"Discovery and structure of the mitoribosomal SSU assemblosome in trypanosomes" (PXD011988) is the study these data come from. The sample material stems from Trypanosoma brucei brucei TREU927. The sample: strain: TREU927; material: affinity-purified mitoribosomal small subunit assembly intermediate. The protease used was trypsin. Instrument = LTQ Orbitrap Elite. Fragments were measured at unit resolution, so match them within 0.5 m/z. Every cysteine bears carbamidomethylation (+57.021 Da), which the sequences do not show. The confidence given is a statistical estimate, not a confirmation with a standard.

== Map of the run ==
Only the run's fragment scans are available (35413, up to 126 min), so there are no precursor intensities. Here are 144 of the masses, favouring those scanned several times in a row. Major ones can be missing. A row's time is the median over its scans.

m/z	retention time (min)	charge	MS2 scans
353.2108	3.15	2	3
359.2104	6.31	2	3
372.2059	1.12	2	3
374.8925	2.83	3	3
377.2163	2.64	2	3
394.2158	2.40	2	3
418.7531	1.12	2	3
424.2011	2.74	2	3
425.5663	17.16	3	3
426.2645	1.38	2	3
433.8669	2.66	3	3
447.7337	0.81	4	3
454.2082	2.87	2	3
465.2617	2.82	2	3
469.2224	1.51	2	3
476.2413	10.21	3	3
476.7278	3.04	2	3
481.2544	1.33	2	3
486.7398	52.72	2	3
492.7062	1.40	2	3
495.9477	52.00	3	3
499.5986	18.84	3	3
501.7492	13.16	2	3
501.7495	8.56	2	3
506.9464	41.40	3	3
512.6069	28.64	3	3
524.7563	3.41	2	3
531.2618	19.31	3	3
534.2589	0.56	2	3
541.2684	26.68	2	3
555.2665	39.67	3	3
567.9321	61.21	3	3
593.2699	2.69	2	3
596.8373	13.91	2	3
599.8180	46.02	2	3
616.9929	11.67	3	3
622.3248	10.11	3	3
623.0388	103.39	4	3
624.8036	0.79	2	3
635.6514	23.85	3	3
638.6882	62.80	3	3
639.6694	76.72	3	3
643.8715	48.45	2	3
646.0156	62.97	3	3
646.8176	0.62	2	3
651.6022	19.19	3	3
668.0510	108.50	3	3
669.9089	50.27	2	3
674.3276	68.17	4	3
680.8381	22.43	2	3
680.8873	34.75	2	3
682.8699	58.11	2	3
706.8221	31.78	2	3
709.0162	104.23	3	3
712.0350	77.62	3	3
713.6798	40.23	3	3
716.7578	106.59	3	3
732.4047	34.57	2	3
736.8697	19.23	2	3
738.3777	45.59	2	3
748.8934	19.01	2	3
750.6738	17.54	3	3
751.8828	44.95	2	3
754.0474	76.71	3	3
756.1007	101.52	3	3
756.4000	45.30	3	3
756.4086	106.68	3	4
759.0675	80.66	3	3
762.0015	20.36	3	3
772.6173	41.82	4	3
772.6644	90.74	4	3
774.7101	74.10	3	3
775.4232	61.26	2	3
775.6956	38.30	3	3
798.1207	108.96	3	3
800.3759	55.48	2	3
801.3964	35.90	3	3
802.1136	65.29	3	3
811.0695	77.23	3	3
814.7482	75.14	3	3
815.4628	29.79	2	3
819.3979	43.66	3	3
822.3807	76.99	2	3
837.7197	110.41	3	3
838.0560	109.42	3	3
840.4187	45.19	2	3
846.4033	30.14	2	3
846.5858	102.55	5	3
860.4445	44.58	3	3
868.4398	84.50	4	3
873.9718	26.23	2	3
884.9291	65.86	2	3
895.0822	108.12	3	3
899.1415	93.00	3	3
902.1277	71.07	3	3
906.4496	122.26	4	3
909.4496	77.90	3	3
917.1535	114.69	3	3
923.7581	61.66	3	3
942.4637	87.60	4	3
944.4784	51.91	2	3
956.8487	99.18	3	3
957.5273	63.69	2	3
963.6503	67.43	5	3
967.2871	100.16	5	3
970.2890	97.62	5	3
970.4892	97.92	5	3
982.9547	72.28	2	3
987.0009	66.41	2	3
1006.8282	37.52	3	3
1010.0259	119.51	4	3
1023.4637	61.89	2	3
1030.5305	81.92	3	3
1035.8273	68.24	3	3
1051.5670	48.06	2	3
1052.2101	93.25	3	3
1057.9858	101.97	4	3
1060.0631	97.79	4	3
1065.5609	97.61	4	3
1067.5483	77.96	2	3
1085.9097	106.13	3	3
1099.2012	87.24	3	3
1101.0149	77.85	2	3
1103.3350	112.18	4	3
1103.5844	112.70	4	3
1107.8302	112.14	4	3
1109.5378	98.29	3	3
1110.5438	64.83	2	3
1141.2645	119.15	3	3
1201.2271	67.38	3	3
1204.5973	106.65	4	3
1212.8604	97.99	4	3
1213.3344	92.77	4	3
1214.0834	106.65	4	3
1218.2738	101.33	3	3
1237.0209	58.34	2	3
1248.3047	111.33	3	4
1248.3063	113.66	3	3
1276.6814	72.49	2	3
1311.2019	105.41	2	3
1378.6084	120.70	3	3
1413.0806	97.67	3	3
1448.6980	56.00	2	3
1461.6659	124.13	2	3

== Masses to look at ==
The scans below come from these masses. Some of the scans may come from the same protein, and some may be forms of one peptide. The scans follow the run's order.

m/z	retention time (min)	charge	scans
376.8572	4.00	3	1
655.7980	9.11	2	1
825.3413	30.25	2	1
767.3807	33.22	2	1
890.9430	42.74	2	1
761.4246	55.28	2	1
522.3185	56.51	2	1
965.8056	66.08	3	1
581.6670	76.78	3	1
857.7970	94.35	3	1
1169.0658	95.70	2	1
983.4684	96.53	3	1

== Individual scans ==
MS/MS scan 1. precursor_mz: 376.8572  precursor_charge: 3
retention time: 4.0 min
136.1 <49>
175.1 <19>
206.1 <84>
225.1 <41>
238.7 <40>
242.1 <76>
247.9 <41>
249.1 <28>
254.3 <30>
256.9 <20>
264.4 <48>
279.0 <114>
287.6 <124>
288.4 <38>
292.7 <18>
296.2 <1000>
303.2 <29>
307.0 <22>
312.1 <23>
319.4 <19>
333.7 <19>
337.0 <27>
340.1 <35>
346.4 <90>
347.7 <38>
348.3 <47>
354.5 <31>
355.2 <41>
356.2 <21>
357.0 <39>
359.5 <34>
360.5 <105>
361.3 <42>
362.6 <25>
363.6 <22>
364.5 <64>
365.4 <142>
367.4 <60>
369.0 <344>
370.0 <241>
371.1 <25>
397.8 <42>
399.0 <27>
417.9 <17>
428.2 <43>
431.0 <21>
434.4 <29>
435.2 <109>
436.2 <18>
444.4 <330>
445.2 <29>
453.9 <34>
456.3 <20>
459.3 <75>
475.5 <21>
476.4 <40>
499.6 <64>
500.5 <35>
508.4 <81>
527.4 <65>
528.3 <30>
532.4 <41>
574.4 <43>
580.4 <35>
Top candidate: IQCTVGSAHR
Match probability: 98%
Source protein: Uncharacterized protein (Tb09.160.0470, Q38FZ3)
Fragment matches:
m/z 312.1: y2 +HR
m/z 527.4: y5 +GSA
m/z 444.4: y8^2 +CTV
m/z 508.4: y9^2 +Q
m/z 242.1: b2 +IQ
m/z 435.2: y8-18^2
m/z 528.3: y5 M+1

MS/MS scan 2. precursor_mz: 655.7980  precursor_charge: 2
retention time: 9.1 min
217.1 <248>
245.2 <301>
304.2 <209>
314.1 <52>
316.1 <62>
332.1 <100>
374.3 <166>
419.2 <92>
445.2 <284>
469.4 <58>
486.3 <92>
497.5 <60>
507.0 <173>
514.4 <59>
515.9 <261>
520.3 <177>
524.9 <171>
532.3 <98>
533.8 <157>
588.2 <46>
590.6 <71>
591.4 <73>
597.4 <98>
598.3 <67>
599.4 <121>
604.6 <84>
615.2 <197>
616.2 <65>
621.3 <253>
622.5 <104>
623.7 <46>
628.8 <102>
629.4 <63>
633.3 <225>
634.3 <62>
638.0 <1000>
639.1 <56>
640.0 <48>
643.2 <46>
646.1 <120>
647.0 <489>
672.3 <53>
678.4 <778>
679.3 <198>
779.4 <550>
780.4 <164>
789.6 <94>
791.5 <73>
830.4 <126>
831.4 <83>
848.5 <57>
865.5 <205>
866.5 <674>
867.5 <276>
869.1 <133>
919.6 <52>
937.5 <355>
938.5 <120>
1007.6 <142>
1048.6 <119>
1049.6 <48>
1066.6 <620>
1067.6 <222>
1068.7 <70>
Top candidate: LMEASTGTTDER
Match probability: 99%
Source protein: Uncharacterized protein (Tb09.160.0470, Q38FZ3)
Fragment matches:
m/z 304.2: y2 +ER
m/z 419.2: y3 +D
m/z 520.3: y4 +T
m/z 621.3: y5 +T
m/z 678.4: y6 +G
m/z 779.4: y7 +T
m/z 866.5: y8 +S
m/z 937.5: y9 +A
m/z 469.4: y9^2
m/z 1066.6: y10 +E
m/z 533.8: y10^2
m/z 599.4: y11^2 +M
m/z 245.2: b2 +LM
m/z 374.3: b3 +E
m/z 445.2: b4 +A
m/z 532.3: b5 +S
m/z 633.3: b6 +T
m/z 791.5: b8 +GT
m/z 848.5: y8-18
m/z 919.6: y9-18
m/z 514.4: b5-18
m/z 615.2: b6-18
m/z 672.3: b7-18
m/z 217.1: a2
m/z 647.0: parent-18^2
m/z 616.2: b6-18 M+1
m/z 622.5: y5 M+1
m/z 634.3: b6 M+1
m/z 679.3: y6 M+1
m/z 780.4: y7 M+1
m/z 867.5: y8 M+1
m/z 938.5: y9 M+1
m/z 1067.6: y10 M+1

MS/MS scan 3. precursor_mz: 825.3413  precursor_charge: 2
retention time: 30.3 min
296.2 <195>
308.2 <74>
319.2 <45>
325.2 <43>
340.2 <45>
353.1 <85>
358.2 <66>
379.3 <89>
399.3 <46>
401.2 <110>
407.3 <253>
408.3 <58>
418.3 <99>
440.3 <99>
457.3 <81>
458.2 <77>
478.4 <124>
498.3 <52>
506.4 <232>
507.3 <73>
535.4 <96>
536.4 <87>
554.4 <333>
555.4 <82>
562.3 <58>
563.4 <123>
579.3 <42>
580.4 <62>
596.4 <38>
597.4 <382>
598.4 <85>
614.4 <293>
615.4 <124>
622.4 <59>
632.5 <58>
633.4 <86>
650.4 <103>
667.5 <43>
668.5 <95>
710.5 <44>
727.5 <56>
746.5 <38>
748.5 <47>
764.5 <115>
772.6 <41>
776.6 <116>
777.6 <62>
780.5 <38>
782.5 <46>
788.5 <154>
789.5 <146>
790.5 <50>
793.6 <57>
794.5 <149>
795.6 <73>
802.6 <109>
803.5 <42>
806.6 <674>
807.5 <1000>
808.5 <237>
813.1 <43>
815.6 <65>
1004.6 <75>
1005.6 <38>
Top candidate: not identified

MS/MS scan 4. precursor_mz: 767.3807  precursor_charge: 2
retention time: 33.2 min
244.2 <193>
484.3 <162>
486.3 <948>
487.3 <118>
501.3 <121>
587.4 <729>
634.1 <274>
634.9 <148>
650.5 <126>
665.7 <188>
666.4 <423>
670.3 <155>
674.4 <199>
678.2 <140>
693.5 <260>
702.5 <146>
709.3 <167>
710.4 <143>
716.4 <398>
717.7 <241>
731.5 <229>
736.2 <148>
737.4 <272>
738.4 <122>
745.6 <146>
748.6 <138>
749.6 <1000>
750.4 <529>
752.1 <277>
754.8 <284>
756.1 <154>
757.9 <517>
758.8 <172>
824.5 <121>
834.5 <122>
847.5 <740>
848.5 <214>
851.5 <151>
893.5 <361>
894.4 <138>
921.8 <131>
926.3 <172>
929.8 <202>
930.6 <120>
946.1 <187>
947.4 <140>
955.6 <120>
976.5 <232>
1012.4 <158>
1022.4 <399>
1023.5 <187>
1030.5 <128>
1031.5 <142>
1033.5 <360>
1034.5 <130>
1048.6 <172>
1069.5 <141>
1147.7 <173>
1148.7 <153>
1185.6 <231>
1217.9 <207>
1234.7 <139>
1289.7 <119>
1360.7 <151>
Top candidate: VSLSNGEMETPLTR
Match probability: 99%
Source protein: Uncharacterized protein (Tb09.160.0470, Q38FZ3)
Fragment matches:
m/z 486.3: y4
m/z 587.4: y5 +T
m/z 716.4: y6 +E
m/z 847.5: y7 +M
m/z 976.5: y8 +E
m/z 1033.5: y9 +G
m/z 1147.7: y10 +N
m/z 1234.7: y11 +S
m/z 674.4: y12^2 +L
m/z 501.3: b5
m/z 947.4: b9
m/z 1048.6: b10 +T
m/z 484.3: b5-17
m/z 670.3: b7-17
m/z 1030.5: b10-18
m/z 1031.5: b10-17
m/z 757.9: parent-18^2
m/z 487.3: y4 M+1
m/z 848.5: y7 M+1
m/z 1034.5: y9 M+1
m/z 1148.7: y10 M+1

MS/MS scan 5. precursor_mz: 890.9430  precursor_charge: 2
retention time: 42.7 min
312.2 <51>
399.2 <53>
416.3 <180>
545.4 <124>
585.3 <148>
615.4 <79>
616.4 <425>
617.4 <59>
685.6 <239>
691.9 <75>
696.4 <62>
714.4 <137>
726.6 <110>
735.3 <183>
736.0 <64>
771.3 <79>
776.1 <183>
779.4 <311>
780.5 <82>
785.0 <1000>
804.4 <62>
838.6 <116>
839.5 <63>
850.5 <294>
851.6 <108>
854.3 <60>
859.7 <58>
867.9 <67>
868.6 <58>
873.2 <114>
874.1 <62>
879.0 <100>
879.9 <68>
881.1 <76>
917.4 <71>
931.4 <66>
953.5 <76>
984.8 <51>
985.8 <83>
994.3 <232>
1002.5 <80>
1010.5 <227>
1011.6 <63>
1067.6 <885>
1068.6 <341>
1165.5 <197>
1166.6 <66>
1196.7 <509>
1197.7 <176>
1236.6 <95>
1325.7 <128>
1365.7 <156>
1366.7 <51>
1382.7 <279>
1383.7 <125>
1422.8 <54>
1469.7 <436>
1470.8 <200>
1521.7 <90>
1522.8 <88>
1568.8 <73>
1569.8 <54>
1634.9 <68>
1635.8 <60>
Top candidate: LVVSGEEGCAYAEGVLK
Match probability: 99%
Source protein: Uncharacterized protein (Tb09.160.0470, Q38FZ3)
Fragment matches:
m/z 416.3: y4
m/z 545.4: y5 +E
m/z 616.4: y6 +A
m/z 779.4: y7 +Y
m/z 850.5: y8 +A
m/z 1010.5: y9 +C
m/z 1067.6: y10 +G
m/z 1196.7: y11 +E
m/z 1325.7: y12 +E
m/z 1382.7: y13 +G
m/z 691.9: y13^2
m/z 1469.7: y14 +S
m/z 735.3: y14^2
m/z 1568.8: y15 +V
m/z 785.0: y15^2
m/z 312.2: b3 +LVV
m/z 585.3: b6 +SGE
m/z 714.4: b7 +E
m/z 931.4: b9 +GC
m/z 1002.5: b10 +A
m/z 1165.5: b11 +Y
m/z 1236.6: b12 +A
m/z 1365.7: b13 +E
m/z 1422.8: b14 +G
m/z 1521.7: b15 +V
m/z 1634.9: b16 +L
m/z 726.6: y14-18^2
m/z 776.1: y15-18^2
m/z 696.4: b7-18
m/z 617.4: y6 M+1
m/z 780.5: y7 M+1
m/z 851.6: y8 M+1
m/z 1011.6: y9 M+1
m/z 1068.6: y10 M+1
m/z 1166.6: b11 M+1
m/z 1197.7: y11 M+1
m/z 1366.7: b13 M+1
m/z 1383.7: y13 M+1
m/z 1470.8: y14 M+1
m/z 1522.8: b15 M+1
m/z 1569.8: y15 M+1
m/z 1635.8: b16 M+1

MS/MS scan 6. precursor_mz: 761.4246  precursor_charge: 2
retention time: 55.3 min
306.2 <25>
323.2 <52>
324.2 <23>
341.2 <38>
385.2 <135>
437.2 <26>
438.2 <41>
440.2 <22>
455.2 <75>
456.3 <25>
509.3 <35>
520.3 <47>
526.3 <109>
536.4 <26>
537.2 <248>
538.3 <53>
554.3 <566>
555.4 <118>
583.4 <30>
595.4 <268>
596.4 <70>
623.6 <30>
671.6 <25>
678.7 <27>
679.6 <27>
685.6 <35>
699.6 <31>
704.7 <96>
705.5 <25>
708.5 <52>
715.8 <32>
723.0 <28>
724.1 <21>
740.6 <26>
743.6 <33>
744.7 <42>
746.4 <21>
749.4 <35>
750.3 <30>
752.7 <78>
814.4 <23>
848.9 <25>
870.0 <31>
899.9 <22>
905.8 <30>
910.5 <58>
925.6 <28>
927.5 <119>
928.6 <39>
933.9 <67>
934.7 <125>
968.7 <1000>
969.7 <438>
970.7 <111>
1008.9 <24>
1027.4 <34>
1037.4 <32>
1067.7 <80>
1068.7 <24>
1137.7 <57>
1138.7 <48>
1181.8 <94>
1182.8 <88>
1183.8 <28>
Top candidate: NPENVPYLPIPLR
Match probability: 99%
Source protein: Uncharacterized protein (Tb09.160.0470, Q38FZ3)
Fragment matches:
m/z 385.2: y3 +PLR
m/z 595.4: y5 +PI
m/z 708.5: y6 +L
m/z 968.7: y8 +PY
m/z 1067.7: y9 +V
m/z 1181.8: y10 +N
m/z 704.7: y12^2 +PE
m/z 341.2: b3 +NPE
m/z 455.2: b4 +N
m/z 554.3: b5 +V
m/z 814.4: b7 +PY
m/z 927.5: b8 +L
m/z 1137.7: b10 +PI
m/z 323.2: b3-18
m/z 437.2: b4-18
m/z 438.2: b4-17
m/z 536.4: b5-18
m/z 537.2: b5-17
m/z 910.5: b8-17
m/z 526.3: a5
m/z 456.3: b4 M+1
m/z 538.3: b5-17 M+1
m/z 555.4: b5 M+1
m/z 596.4: y5 M+1
m/z 928.6: b8 M+1
m/z 969.7: y8 M+1
m/z 1068.7: y9 M+1
m/z 1138.7: b10 M+1
m/z 1182.8: y10 M+1

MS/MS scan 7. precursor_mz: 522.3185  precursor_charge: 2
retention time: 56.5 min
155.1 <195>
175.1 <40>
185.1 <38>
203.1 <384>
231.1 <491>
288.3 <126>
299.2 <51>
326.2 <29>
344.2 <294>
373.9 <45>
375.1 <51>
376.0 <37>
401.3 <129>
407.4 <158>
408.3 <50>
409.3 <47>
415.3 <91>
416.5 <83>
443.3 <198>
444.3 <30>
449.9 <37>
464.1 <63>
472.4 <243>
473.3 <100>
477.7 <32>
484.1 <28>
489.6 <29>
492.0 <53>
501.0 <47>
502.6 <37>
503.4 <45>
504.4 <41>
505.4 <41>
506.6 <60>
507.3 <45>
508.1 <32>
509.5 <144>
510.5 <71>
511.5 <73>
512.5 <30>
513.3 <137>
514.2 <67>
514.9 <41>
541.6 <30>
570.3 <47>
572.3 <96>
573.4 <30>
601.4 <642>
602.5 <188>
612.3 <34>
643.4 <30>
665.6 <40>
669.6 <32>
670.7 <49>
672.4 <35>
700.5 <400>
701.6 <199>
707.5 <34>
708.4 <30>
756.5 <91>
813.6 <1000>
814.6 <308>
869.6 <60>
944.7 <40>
Top candidate: VMLVEALLR
Match probability: 99%
Source protein: Uncharacterized protein (Tb09.160.0470, Q38FZ3)
Fragment matches:
m/z 175.1: y1 +R
m/z 288.3: y2 +L
m/z 401.3: y3 +L
m/z 472.4: y4 +A
m/z 601.4: y5 +E
m/z 700.5: y6 +V
m/z 813.6: y7 +L
m/z 407.4: y7^2
m/z 944.7: y8 +M
m/z 231.1: b2 +VM
m/z 344.2: b3 +L
m/z 443.3: b4 +V
m/z 572.3: b5 +E
m/z 643.4: b6 +A
m/z 756.5: b7 +L
m/z 869.6: b8 +L
m/z 326.2: b3-18
m/z 203.1: a2
m/z 415.3: a4
m/z 513.3: parent-18^2
m/z 444.3: b4 M+1
m/z 473.3: y4 M+1
m/z 573.4: b5 M+1
m/z 602.5: y5 M+1
m/z 701.6: y6 M+1
m/z 814.6: y7 M+1

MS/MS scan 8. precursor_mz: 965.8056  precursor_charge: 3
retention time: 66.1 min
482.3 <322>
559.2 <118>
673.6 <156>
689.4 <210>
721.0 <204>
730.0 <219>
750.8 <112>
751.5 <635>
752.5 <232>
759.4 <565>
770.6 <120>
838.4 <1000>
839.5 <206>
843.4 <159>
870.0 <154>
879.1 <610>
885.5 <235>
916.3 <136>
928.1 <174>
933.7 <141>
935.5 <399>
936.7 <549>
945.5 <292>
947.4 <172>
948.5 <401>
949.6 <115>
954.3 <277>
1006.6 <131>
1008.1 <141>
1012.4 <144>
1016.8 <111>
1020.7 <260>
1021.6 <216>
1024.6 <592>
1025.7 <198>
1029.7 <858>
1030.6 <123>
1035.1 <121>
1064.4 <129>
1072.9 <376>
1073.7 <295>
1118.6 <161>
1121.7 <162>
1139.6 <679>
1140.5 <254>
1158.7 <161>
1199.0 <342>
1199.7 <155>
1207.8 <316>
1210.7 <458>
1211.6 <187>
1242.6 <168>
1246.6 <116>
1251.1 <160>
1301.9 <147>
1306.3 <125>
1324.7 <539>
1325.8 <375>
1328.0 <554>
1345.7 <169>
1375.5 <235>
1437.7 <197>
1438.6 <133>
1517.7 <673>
Top candidate: SETKGDAMNALQVLLNADGESPTASTFK
Match probability: 99%
Source protein: Uncharacterized protein (Tb09.160.0470, Q38FZ3)
Fragment matches:
m/z 482.3: y4
m/z 751.5: y7 +PTA
m/z 838.4: y8 +S
m/z 1024.6: y10 +GE
m/z 1139.6: y11 +D
m/z 1210.7: y12 +A
m/z 1324.7: y13 +N
m/z 1437.7: y14 +L
m/z 689.4: b7
m/z 1118.6: b11
m/z 1246.6: b12 +Q
m/z 1345.7: b13 +V
m/z 673.6: b13^2
m/z 730.0: b14^2 +L
m/z 843.4: b16^2 +LN
m/z 879.1: b17^2 +A
m/z 936.7: b18^2 +D
m/z 1029.7: b20^2 +GE
m/z 1072.9: b21^2 +S
m/z 1121.7: b22^2 +P
m/z 1207.8: b24^2 +TA
m/z 1251.1: b25^2 +S
m/z 1301.9: b26^2 +T
m/z 1375.5: b27^2 +F
m/z 721.0: b14-18^2
m/z 870.0: b17-18^2
m/z 1020.7: b20-18^2
m/z 752.5: y7 M+1
m/z 839.5: y8 M+1
m/z 1025.7: y10 M+1
m/z 1140.5: y11 M+1
m/z 1211.6: y12 M+1
m/z 1325.8: y13 M+1
m/z 1438.6: y14 M+1

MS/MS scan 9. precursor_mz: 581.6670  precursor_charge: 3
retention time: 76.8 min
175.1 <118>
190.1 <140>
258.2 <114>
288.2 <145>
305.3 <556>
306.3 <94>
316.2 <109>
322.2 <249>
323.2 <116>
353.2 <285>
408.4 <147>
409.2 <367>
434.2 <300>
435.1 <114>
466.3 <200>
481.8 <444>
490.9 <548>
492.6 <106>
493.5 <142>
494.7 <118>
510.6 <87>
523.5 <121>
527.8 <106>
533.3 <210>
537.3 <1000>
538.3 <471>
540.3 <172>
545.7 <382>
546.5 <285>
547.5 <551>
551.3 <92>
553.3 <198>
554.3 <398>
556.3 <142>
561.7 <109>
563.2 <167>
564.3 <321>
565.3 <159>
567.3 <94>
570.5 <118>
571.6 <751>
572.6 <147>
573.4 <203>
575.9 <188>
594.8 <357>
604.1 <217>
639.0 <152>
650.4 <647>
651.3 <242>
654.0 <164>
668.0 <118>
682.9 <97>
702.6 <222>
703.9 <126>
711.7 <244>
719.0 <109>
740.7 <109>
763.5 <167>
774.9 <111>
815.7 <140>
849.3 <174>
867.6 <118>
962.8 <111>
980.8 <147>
Top candidate: SLHSEVLTILLQSFR
Match probability: 99%
Source protein: Uncharacterized protein (Tb09.160.0470, Q38FZ3)
Fragment matches:
m/z 175.1: y1 +R
m/z 322.2: y2 +F
m/z 409.2: y3 +S
m/z 537.3: y4 +Q
m/z 650.4: y5 +L
m/z 763.5: y6 +L
m/z 545.7: y9^2 +LTI
m/z 554.3: b5
m/z 867.6: b8 +VLT
m/z 434.2: b8^2
m/z 490.9: b9^2 +I
m/z 547.5: b10^2 +L
m/z 604.1: b11^2 +L
m/z 668.0: b12^2 +Q
m/z 711.7: b13^2 +S
m/z 305.3: y2-17
m/z 481.8: b9-18^2
m/z 702.6: b13-18^2
m/z 575.9: parent-18^3
m/z 538.3: y4 M+1
m/z 651.3: y5 M+1

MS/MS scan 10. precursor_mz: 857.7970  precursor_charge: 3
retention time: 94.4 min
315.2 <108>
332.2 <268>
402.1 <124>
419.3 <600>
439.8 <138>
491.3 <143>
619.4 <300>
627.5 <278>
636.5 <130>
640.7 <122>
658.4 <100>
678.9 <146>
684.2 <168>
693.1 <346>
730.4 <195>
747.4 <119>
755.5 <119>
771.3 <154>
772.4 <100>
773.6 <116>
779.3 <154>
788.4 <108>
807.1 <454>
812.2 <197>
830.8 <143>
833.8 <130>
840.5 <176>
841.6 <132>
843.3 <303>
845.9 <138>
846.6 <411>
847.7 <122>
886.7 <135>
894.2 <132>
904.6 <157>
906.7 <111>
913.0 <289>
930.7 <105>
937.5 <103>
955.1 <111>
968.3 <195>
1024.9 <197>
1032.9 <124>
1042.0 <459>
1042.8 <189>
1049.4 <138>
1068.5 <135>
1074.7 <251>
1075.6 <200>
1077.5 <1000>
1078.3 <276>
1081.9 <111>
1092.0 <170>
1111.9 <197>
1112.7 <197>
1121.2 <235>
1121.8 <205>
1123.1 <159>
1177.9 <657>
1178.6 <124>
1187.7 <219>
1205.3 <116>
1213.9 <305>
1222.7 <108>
Top candidate: AFPLAGDRLTQTILDIVQEASNAK
Match probability: 99%
Source protein: H/ACA ribonucleoprotein complex subunit 2 (Tb09.160.3670, Q38F38)
Fragment matches:
m/z 332.2: y3 +NAK
m/z 419.3: y4 +S
m/z 619.4: y6 +EA
m/z 747.4: y7 +Q
m/z 846.6: y8 +V
m/z 1074.7: y10 +DI
m/z 1187.7: y11 +L
m/z 636.5: b12^2
m/z 693.1: b13^2 +I
m/z 807.1: b15^2 +LD
m/z 1042.0: b19^2
m/z 1077.5: b20^2 +A
m/z 1177.9: b22^2 +SN
m/z 315.2: y3-17
m/z 730.4: y7-17
m/z 627.5: b12-18^2
m/z 968.3: b18-18^2
m/z 847.7: y8 M+1
m/z 1075.6: y10 M+1

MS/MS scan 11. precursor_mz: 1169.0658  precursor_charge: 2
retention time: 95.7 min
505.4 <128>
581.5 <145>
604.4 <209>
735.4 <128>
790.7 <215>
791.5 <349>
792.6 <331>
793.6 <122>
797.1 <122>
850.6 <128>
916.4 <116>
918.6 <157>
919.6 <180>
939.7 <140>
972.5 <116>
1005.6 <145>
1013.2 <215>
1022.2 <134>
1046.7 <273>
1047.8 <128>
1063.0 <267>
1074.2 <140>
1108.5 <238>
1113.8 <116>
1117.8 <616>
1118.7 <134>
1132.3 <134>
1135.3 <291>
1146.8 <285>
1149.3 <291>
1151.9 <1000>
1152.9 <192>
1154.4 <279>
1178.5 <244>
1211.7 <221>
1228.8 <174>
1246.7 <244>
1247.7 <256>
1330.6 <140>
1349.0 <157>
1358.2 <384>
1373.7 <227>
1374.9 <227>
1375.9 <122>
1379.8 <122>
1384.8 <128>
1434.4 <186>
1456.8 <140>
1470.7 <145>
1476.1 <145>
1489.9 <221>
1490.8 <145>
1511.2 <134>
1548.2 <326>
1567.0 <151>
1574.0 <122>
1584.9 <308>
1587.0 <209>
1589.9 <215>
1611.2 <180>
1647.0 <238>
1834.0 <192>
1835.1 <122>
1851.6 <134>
Top candidate: no reliable match

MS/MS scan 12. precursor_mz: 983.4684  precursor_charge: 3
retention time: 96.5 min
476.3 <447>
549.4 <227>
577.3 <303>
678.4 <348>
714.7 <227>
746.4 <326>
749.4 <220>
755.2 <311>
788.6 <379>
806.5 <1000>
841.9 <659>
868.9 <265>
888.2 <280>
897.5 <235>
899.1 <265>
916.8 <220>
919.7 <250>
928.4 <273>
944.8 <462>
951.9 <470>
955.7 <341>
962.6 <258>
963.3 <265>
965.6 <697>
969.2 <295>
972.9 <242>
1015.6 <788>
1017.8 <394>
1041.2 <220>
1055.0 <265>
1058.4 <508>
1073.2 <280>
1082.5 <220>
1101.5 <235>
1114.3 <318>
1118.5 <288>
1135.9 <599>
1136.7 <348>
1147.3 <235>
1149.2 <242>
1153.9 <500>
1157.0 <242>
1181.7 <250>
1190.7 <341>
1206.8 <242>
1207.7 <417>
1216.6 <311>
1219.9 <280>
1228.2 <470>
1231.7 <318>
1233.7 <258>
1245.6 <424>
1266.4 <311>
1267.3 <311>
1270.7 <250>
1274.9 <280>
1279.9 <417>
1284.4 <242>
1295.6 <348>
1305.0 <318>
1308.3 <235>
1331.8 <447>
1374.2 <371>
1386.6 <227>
Top candidate: VFGSSSAEVEWMDDAAIYALQTTTDLK
Match probability: 90%
Source protein: Uncharacterized protein (Tb09.160.0470, Q38FZ3)
Fragment matches:
m/z 476.3: y4
m/z 577.3: y5 +T
m/z 678.4: y6 +T
m/z 806.5: y7 +Q
m/z 919.7: y8 +L
m/z 1153.9: y10 +YA
m/z 1157.0: y20^2
m/z 1279.9: y23^2 +SSA
m/z 841.9: b16^2
m/z 1015.6: b19^2 +IYA
m/z 1135.9: b21^2 +LQ
m/z 1270.7: y23-18^2

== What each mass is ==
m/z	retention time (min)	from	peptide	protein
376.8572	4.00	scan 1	IQCTVGSAHR	Uncharacterized protein (Q38FZ3)
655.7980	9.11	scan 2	LMEASTGTTDER	Uncharacterized protein (Q38FZ3)
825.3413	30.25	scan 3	unassigned	-
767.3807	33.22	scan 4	VSLSNGEMETPLTR	Uncharacterized protein (Q38FZ3)
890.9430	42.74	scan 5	LVVSGEEGCAYAEGVLK	Uncharacterized protein (Q38FZ3)
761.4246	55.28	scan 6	NPENVPYLPIPLR	Uncharacterized protein (Q38FZ3)
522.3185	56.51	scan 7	VMLVEALLR	Uncharacterized protein (Q38FZ3)
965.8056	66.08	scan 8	SETKGDAMNALQVLLNADGESPTASTFK	Uncharacterized protein (Q38FZ3)
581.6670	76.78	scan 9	SLHSEVLTILLQSFR	Uncharacterized protein (Q38FZ3)
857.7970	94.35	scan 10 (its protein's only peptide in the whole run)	AFPLAGDRLTQTILDIVQEASNAK	H/ACA ribonucleoprotein complex subunit 2 (Q38F38) (rests on one peptide)
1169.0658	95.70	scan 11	unassigned	-
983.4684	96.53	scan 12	VFGSSSAEVEWMDDAAIYALQTTTDLK	Uncharacterized protein (Q38FZ3)

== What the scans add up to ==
- Scans 1, 2, 4, 5, 6, 7, 8, 9 and 12: 9 peptides of Uncharacterized protein (Tb09.160.0470, Q38FZ3). These scans cover residues 56-69, 78-105, 128-139, 297-306, 325-341, 409-423, 528-554, 568-580 and 584-592 of its 734 residues.